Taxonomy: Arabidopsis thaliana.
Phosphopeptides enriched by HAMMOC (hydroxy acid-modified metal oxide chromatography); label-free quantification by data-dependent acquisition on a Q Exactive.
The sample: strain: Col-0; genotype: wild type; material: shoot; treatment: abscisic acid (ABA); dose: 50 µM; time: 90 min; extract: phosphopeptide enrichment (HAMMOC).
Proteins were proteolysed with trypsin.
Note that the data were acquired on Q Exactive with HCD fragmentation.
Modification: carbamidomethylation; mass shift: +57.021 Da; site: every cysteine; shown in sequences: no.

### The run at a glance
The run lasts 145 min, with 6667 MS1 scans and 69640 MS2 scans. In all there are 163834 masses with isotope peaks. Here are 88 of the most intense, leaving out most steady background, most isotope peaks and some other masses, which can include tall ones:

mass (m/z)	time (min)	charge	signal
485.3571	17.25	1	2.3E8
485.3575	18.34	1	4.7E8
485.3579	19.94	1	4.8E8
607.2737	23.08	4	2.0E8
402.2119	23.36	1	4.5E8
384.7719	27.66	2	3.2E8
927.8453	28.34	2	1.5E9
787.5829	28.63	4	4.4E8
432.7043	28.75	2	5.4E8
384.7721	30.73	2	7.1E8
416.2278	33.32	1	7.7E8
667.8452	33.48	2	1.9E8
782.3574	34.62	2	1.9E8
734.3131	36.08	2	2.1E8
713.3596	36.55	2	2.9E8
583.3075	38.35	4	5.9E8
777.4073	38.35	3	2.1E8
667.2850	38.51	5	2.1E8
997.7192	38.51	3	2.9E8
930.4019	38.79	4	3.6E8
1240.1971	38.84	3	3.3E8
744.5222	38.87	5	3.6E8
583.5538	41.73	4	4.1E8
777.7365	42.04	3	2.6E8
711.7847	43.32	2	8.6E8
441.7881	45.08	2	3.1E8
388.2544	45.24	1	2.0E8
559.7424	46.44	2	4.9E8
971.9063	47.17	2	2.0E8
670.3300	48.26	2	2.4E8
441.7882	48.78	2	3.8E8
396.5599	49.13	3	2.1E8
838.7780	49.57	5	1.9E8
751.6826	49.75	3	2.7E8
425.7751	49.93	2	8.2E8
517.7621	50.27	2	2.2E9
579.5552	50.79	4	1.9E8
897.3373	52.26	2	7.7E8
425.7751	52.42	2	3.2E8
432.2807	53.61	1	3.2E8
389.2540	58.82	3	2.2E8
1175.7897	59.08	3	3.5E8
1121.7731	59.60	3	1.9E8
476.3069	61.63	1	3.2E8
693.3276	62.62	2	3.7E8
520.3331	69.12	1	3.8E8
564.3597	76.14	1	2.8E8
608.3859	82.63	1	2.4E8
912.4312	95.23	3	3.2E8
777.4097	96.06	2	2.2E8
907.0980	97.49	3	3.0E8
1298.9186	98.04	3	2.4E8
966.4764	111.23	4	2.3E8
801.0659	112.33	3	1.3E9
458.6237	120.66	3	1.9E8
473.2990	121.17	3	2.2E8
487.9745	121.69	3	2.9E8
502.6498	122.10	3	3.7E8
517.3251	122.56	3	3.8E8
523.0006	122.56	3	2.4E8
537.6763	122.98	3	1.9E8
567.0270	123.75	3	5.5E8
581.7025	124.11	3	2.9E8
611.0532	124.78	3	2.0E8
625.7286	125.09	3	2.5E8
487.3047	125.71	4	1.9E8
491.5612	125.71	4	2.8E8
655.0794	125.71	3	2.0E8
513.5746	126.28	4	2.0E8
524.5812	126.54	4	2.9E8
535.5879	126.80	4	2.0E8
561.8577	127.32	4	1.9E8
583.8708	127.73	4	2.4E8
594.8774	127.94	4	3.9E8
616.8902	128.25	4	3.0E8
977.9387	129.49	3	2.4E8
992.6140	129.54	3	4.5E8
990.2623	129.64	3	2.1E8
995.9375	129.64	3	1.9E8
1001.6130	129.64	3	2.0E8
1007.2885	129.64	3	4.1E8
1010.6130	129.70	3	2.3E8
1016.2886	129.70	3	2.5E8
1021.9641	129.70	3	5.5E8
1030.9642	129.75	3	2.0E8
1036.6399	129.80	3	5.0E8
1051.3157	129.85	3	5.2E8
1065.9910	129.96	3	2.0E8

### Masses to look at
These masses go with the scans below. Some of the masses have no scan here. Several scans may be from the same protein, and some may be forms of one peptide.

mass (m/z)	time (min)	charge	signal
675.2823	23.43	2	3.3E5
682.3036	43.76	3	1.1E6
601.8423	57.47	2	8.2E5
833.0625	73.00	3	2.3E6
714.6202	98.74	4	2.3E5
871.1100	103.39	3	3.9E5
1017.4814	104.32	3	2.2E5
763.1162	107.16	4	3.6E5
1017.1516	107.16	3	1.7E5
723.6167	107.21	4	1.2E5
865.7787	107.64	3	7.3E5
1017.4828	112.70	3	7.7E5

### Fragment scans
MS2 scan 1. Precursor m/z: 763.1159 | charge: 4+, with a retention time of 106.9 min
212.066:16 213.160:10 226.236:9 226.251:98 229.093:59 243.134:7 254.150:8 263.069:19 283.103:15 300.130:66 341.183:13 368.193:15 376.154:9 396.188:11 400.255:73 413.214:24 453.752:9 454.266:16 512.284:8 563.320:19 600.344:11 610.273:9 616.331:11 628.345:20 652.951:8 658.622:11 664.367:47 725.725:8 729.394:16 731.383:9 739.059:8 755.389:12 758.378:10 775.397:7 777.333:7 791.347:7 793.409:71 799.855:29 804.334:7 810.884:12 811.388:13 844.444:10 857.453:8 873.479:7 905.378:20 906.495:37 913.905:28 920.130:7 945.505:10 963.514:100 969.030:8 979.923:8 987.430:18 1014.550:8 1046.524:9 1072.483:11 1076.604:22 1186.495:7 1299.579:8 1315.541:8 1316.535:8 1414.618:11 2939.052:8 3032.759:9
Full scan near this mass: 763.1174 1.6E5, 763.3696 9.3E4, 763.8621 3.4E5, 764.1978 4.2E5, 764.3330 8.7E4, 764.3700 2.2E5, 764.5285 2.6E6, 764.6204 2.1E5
Rank 1: NNAIVCNIGHFDNEIDM[+15.9949]LGLETYPGVK, confident
Annotated peaks: b2-NH3 (212.066), internal-IV (213.160), b2 (229.093), internal-EI (243.134), internal-PGV (254.150), internal-DM[+15.9949] (263.069), b3-NH3 (283.103), b3 (300.130), internal-IDM[+15.9949] (376.154), b4-NH3 (396.188), y4 (400.255), b4 (413.214), y8(2+) (453.752), b5 (512.284), y5 (563.320), y6 (664.367), y7-H2O (775.397), b14-NH3(2+) (791.347), y7 (793.409), b14(2+) (799.855), y8 (906.495), b16(2+) (913.905), y9-H2O (945.505), y9 (963.514), b17(2+) (987.430), b19(2+) (1072.483), y10 (1076.604)

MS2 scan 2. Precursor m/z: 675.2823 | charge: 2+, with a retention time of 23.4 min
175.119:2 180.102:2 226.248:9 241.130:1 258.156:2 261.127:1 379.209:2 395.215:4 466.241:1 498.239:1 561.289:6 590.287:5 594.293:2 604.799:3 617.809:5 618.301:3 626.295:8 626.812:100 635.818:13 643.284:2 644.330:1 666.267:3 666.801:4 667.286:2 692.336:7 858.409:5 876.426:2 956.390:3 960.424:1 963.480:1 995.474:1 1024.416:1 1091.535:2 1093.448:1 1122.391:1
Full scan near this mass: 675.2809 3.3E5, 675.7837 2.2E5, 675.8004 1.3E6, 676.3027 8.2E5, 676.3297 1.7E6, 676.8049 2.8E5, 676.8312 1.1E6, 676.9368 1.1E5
Rank 1: VKDM[+15.9949]S[+79.9663]QADFGR, fairly confident
Annotated peaks: y1 (175.119), y3 (379.209), precursor-H3PO4(2+) (626.295), precursor-CH4SO(2+) (643.284), precursor-H2O(2+) (666.267), y9-H3PO4 (1024.416), y9 (1122.391)

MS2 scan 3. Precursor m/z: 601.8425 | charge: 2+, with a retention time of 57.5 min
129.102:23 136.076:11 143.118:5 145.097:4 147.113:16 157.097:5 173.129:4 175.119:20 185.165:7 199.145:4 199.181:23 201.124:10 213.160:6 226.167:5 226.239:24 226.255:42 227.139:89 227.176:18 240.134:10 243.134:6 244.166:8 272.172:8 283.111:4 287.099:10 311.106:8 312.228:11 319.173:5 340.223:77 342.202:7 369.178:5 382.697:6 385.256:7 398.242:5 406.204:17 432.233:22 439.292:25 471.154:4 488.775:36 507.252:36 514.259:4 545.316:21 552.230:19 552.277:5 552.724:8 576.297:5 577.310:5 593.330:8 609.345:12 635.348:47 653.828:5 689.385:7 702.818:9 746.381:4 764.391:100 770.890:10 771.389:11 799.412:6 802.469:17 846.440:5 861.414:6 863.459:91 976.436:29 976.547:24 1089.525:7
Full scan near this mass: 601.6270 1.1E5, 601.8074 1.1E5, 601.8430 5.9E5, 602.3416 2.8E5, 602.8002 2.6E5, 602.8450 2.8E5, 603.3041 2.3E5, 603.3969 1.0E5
Rank 1: [+42.0106]-ALLVEKTSSGR, confident
Annotated peaks: y1 (175.119), internal-LV-CO (185.165), a2 (199.145), internal-LL-CO (199.181), internal-LV (213.160), b2 (227.139), internal-LL (227.176), a3 (312.228), y3 (319.173), b3 (340.223), internal-LVE (342.202), y7(2+) (382.697), y4 (406.204), y8(2+) (432.233), b4 (439.292), y9(2+) (488.775), y5 (507.252), y10(2+) (545.316), precursor-NH3(2+) (593.330), y6 (635.348), y7-H2O (746.381), y7 (764.391), y8-NH3 (846.440), y8 (863.459), y9 (976.547)

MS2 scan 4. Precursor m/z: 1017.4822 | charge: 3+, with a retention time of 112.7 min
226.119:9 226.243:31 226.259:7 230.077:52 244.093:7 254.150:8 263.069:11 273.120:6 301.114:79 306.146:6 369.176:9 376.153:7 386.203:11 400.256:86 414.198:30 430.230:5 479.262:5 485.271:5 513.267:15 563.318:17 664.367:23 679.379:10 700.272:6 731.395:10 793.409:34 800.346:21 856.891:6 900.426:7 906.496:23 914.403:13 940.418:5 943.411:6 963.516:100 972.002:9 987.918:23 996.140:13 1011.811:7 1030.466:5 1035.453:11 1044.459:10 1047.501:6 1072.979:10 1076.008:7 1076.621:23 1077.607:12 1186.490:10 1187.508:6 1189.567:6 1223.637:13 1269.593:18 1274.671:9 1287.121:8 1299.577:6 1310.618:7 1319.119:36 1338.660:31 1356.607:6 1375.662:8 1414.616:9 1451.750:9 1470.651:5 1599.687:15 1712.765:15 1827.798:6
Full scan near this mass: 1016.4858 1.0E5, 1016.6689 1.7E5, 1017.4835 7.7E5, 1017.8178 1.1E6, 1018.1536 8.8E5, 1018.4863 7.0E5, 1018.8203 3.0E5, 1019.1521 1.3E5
Against scan 1, the neutral mass is about 0.99 Da heavier. The peaks in common include scan 1's y4, y5, y6, y7, y8 and y9. Shifted by that mass, divided by the ion's charge: scan 1's b2 to 230.077, b3 to 301.114, b4 to 414.198, b5 to 513.267, b14(2+) to 800.346.
Rank 1: NN[+0.9840]AIVCNIGHFDNEIDM[+15.9949]LGLETYPGVK, tentative or N[+0.9840]NAIVCNIGHFDNEIDM[+15.9949]LGLETYPGVK, tentative
Annotated peaks (first sequence): b2 (230.077), internal-NE (244.093), internal-PGV (254.150), internal-DM[+15.9949] (263.069), a3 (273.120), b3 (301.114), internal-IDM[+15.9949] (376.153), a4 (386.203), y4 (400.256), b4 (414.198), a5 (485.271), b5 (513.267), y5 (563.318), y6 (664.367), y7 (793.409), b14(2+) (800.346), b15(2+) (856.891), b8 (900.426), y8 (906.496), b16(2+) (914.403), b9-NH3 (940.418), y9 (963.516), b17(2+) (987.918), precursor-NH3(3+) (1011.811), b18-H2O(2+) (1035.453), b18(2+) (1044.459), y18(2+) (1047.501), b19(2+) (1072.979), y19(2+) (1076.008), y21(2+) (1189.567), y11 (1223.637), y22(2+) (1269.593), y12-CH4SO (1274.671), y23-CH4SO(2+) (1287.121), y23-NH3(2+) (1310.618), y23(2+) (1319.119), y12 (1338.660), b12 (1356.607), y24(2+) (1375.662), y13 (1451.750), b13 (1470.651), b14 (1599.687), b15 (1712.765), b16 (1827.798)

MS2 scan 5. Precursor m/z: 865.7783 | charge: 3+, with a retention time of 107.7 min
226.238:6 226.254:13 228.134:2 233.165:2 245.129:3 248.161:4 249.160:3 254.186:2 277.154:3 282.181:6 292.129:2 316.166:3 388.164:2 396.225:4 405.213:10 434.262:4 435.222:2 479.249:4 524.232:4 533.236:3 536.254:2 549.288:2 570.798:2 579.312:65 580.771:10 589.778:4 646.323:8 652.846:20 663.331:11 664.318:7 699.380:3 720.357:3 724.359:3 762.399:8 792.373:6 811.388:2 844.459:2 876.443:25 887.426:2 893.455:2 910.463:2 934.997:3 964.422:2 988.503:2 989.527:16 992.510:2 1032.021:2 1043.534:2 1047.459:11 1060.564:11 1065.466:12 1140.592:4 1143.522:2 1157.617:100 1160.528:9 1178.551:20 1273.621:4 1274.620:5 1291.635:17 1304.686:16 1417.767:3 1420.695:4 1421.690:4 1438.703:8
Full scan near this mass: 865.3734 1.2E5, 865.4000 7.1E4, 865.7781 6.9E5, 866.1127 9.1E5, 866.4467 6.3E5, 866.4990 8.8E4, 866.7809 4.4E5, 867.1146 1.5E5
Rank 1: LYQMQQN[+0.9840]GTLLFPAINVNDSVTK, fairly confident
Annotated peaks: internal-IN (228.134), internal-FP (245.129), y2 (248.161), a2 (249.160), b2 (277.154), internal-PAI (282.181), internal-YQ (292.129), internal-FPA (316.166), internal-QMQ (388.164), internal-PAIN (396.225), b3 (405.213), y4 (434.262), b4 (536.254), y5 (549.288), y11-NH3(2+) (570.798), y11(2+) (579.312), y12(2+) (652.846), y6 (663.331), b5 (664.318), y7 (762.399), b6 (792.373), y8 (876.443), b8 (964.422), y9 (989.527), y10-NH3 (1043.534), b9-H2O (1047.459), y10 (1060.564), b9 (1065.466), y11-NH3 (1140.592), y11 (1157.617), b10 (1178.551), b11-H2O (1273.621), b11-NH3 (1274.620), b11 (1291.635), y12 (1304.686), y13 (1417.767), b12-H2O (1420.695), b12-NH3 (1421.690), b12 (1438.703)

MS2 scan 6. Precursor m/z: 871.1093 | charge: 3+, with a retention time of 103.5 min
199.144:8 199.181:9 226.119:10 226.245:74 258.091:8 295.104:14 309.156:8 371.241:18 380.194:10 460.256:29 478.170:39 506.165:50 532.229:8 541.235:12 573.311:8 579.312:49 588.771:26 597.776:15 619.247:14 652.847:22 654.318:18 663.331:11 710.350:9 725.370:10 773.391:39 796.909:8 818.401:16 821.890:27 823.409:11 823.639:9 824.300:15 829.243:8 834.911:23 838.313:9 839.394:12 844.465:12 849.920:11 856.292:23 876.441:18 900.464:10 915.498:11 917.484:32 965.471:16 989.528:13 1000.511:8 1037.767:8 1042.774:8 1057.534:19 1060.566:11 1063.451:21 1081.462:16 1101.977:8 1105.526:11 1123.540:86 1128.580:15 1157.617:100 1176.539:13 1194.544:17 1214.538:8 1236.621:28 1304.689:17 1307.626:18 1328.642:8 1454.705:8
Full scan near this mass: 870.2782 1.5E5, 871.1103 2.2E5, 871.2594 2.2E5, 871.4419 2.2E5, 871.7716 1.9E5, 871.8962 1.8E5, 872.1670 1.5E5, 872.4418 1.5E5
Against scan 5, this peptide measures about 15.99 Da heavier. The peaks in common include scan 5's y6, y8, y9, y10, y11, y11(2+), y12 and y12(2+). Moved by the same mass: scan 5's b9 to 1081.462, b10 to 1194.544, b11 to 1307.626, b12 to 1454.705.
Rank 1: LYQM[+15.9949]QQN[+0.9840]GTLLFPAINVNDSVTK, leaning
Annotated peaks: y11(2+) (579.312), y12(2+) (652.847), y6 (663.331), y8 (876.441), y9 (989.528), y10 (1060.566), b9-H2O (1063.451), b9 (1081.462), y11 (1157.617), b10-H2O (1176.539), b10 (1194.544), y12 (1304.689), b11 (1307.626), b12 (1454.705)

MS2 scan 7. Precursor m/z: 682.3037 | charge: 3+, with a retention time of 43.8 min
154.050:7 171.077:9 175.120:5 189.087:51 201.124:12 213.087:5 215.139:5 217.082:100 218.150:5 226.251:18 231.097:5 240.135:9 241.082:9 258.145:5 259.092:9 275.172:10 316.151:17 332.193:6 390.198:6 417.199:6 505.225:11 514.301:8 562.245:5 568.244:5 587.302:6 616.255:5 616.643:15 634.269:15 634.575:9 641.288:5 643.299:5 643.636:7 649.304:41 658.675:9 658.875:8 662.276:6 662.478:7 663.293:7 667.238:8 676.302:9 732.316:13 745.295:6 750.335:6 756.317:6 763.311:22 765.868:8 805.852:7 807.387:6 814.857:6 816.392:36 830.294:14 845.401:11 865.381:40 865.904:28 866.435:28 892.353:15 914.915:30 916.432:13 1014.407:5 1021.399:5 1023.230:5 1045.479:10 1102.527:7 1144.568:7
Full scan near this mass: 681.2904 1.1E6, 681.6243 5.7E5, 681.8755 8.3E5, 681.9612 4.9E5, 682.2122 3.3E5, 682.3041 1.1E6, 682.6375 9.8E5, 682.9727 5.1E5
Rank 1: SEVTEEKVEALS[+79.9663]TDDNAK, confident
Annotated peaks: a2 (189.087), y2-NH3 (201.124), internal-TE-H2O (213.087), b2 (217.082), y2 (218.150), internal-TE (231.097), internal-EK-H2O (240.135), internal-EE-H2O (241.082), internal-EK (258.145), internal-EE (259.092), b3 (316.151), y3 (332.193), b4 (417.199), y5 (562.245), y6 (663.293), precursor-H2O(3+) (676.302), y7-H3PO4 (732.316), y13(2+) (750.335), y14-H3PO4(2+) (765.868), y14-H2O(2+) (805.852), y14(2+) (814.857), y15-H3PO4(2+) (816.392), y7 (830.294), y8-H3PO4 (845.401), y15(2+) (865.381), y16(2+) (914.915), y9-H3PO4 (916.432), y9 (1014.407), y10-H3PO4 (1045.479), b10 (1102.527)

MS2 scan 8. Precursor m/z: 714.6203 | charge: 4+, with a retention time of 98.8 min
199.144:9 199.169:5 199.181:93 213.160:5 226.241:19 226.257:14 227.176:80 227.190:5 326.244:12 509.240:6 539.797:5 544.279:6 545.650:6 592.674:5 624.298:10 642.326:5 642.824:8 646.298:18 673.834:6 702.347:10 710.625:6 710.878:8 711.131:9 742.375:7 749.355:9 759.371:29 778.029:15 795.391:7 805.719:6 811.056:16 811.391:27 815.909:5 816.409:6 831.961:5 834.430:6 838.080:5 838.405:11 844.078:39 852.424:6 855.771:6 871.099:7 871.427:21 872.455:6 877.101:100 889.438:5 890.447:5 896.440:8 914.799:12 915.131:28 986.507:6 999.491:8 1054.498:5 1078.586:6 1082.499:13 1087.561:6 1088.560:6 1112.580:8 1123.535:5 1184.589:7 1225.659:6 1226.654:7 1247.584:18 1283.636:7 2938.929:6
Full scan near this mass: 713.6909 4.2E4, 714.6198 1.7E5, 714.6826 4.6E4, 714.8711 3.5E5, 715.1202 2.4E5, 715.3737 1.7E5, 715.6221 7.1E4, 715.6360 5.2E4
Rank 1: ILVVVSHSQDFLNGVCTNIIHM[+15.9949]QSK, confident
Annotated peaks: internal-VV (199.144), a2 (199.181), internal-LV (213.160), b2 (227.176), b3 (326.244), y4 (509.240), b10(2+) (539.797), y9(2+) (544.279), y10(2+) (624.298), y5 (646.298), y11(2+) (673.834), y12(2+) (702.347), y6 (759.371), y20(3+) (778.029), y21(3+) (811.056), y21(3+) iso1 (811.391), y14(2+) (815.909), y14(2+) iso1 (816.409), y22(3+) (844.078), y7 (872.455), y23(3+) (877.101), y15(2+) (889.438), y24(3+) (914.799), y24(3+) iso1 (915.131), y8 (986.507), y18(2+) (1054.498), b10 (1078.586), y9 (1087.561), y9 iso1 (1088.560), b11 (1225.659), b11 iso1 (1226.654), y10 (1247.584)

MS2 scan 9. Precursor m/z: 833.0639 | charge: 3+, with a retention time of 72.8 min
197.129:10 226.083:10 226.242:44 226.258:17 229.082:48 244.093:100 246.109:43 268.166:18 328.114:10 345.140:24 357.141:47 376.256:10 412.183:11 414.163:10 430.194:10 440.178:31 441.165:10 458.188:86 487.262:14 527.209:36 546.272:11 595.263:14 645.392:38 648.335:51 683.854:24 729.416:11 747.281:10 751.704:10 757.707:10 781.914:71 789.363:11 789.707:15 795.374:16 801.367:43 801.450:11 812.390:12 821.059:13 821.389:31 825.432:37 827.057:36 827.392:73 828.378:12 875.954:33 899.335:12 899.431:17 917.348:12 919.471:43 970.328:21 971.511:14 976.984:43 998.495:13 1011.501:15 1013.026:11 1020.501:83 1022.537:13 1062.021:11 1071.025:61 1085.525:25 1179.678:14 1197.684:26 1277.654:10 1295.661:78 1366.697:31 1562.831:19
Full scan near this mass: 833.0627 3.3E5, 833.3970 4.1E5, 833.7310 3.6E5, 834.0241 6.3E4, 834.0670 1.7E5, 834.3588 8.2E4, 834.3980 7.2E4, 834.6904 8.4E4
Rank 1: [+42.0106]-ADQTSDSTSPVAPLSVSS[+79.9663]PTATKK, fairly confident or [+42.0106]-ADQTSDSTSPVAPLSVS[+79.9663]SPTATKK, doubtful
Annotated peaks (first sequence): internal-PV (197.129), b2 (229.082), internal-DQ (244.093), internal-PVA (268.166), internal-DQT (345.140), b3 (357.141), y3 (376.256), a4 (430.194), b4-H2O (440.178), b4-NH3 (441.165), b4 (458.188), b5-H2O (527.209), y6 (645.392), y12(2+) (648.335), y13(2+) (683.854), b7 (747.281), y15(2+) (781.914), y8-H3PO4 (801.450), y7 (812.390), y16(2+) (825.432), precursor-H2O(3+) (827.057), precursor-NH3(3+) (827.392), y17(2+) (875.954), y8 (899.431), b9-H2O (917.348), y18(2+) (919.471), y20-H3PO4(2+) (971.511), y19(2+) (976.984), y9 (998.495), y20-H2O(2+) (1011.501), y20(2+) (1020.501), y21-H2O(2+) (1062.021), y21(2+) (1071.025), y10 (1085.525), y12-H3PO4 (1197.684), y12-H2O (1277.654), y12 (1295.661), y13 (1366.697), y15 (1562.831)

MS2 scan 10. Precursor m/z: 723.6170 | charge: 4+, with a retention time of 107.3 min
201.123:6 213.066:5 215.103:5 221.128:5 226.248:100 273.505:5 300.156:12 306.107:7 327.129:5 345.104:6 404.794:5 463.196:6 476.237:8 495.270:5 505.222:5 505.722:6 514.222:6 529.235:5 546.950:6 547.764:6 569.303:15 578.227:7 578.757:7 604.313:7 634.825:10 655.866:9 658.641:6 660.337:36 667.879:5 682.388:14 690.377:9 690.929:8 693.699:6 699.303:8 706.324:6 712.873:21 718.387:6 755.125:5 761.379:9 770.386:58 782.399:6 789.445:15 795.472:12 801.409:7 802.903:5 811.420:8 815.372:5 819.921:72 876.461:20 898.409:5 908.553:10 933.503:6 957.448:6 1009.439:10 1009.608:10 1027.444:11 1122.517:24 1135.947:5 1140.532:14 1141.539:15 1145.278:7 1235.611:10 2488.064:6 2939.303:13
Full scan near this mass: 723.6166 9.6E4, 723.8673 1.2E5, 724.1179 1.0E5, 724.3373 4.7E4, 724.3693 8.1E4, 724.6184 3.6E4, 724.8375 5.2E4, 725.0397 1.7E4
Rank 1: ALDW[+3.9949]GPGGGPDLIVDDGGDATLLIHEGVK, fairly confident
Annotated peaks: internal-VD (215.103), b3 (300.156), internal-DW[+3.9949] (306.107), internal-GGPD (327.129), internal-DDGG (345.104), b5-H2O (529.235), y16(3+) (546.950), y5 (569.303), y6 (682.388), y14(2+) (712.873), y15-H2O(2+) (761.379), y15(2+) (770.386), y24(3+) (782.399), y7 (795.472), y25(3+) (801.409), b9 (815.372), y16(2+) (819.921), y17(2+) (876.461), y8 (908.553), b11-H2O (1009.439), y9 (1009.608), b11 (1027.444), b12-H2O (1122.517), b12 (1140.532), b12 iso1 (1141.539), b13-H2O (1235.611)

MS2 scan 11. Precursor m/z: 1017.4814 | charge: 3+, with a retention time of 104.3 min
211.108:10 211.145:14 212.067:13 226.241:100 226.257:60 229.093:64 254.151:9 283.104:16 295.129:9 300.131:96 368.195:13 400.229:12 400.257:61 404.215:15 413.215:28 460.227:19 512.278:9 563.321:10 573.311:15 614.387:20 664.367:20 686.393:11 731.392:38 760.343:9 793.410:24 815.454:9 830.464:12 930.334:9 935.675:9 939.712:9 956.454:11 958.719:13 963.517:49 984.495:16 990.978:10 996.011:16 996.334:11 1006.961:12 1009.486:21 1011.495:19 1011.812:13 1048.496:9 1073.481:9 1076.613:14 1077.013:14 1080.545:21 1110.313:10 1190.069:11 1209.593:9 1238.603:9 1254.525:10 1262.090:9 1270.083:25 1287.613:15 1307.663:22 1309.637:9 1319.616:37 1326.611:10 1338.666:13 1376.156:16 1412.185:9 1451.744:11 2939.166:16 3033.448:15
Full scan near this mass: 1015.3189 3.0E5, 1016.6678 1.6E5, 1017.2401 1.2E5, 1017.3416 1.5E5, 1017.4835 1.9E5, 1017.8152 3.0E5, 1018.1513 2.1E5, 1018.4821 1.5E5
Compared with scan 1, this peptide measures about 0.99 Da heavier. Recurring here: scan 1's b3, b4, b5, y4, y5, y6, y7 and y9.
Rank 1: NNAIVCNIGHFDN[+0.9840]EIDM[+15.9949]LGLETYPGVK, leaning or NNAIVCN[+0.9840]IGHFDNEIDM[+15.9949]LGLETYPGVK, doubtful
Annotated peaks (first sequence): b2-NH3 (212.067), b2 (229.093), internal-PGV (254.151), b3-NH3 (283.104), b3 (300.131), y4 (400.257), b4 (413.215), b5 (512.278), y5 (563.321), y6 (664.367), y7 (793.410), b9 (956.454), y9 (963.517), precursor-NH3(3+) (1011.812), y21(2+) (1190.069), y22(2+) (1270.083), y23-CH4SO(2+) (1287.613), y23(2+) (1319.616), y12 (1338.666), y24(2+) (1376.156), y13 (1451.744)

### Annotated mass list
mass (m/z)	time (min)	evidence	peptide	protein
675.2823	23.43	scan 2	VKDM[+15.9949]S[+79.9663]QADFGR	SAHH1 (or a close relative)
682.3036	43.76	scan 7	SEVTEEKVEALS[+79.9663]TDDNAK	Uveal autoantigen with coiled-coil/ankyrin (A0A1P8B3W0)
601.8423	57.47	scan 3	[+42.0106]-ALLVEKTSSGR	SAHH1 (or a close relative)
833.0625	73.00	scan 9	[+42.0106]-ADQTSDSTSPVAPLSVSS[+79.9663]PTATKK (site uncertain)	Uveal autoantigen with coiled-coil/ankyrin (A0A1P8B3W0)
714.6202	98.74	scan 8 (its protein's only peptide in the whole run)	ILVVVSHSQDFLNGVCTNIIHM[+15.9949]QSK	ABCF1 (rests on one peptide)
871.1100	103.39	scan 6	LYQM[+15.9949]QQN[+0.9840]GTLLFPAINVNDSVTK (uncertain)	SAHH1, if the peptide is right
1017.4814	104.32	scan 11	NNAIVCNIGHFDN[+0.9840]EIDM[+15.9949]LGLETYPGVK (site uncertain)	SAHH1 (or a close relative)
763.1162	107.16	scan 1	NNAIVCNIGHFDNEIDM[+15.9949]LGLETYPGVK	SAHH1 (or a close relative)
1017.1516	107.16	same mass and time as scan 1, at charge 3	NNAIVCNIGHFDNEIDM[+15.9949]LGLETYPGVK	SAHH1 (or a close relative)
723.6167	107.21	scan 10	ALDW[+3.9949]GPGGGPDLIVDDGGDATLLIHEGVK	SAHH1 (or a close relative)
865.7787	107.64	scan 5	LYQMQQN[+0.9840]GTLLFPAINVNDSVTK	SAHH1
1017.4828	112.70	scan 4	NN[+0.9840]AIVCNIGHFDNEIDM[+15.9949]LGLETYPGVK (site uncertain)	SAHH1 (or a close relative)

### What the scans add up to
- Scans 1, 2, 3, 4, 5, 10 and 11: 5 peptides of Adenosylhomocysteinase 1 (SAHH1, O23255). These scans cover residues 2-12, 16-26, 124-152, 213-235 and 341-367 of its 485 residues. 4 of the peptides could also come from a close relative. Scan 6 may belong here too.
- Scans 7 and 9: 2 peptides of Uveal autoantigen with coiled-coil/ankyrin (DL3935W, A0A1P8B3W0). These scans cover residues 2-25 and 159-176 of its 180 residues.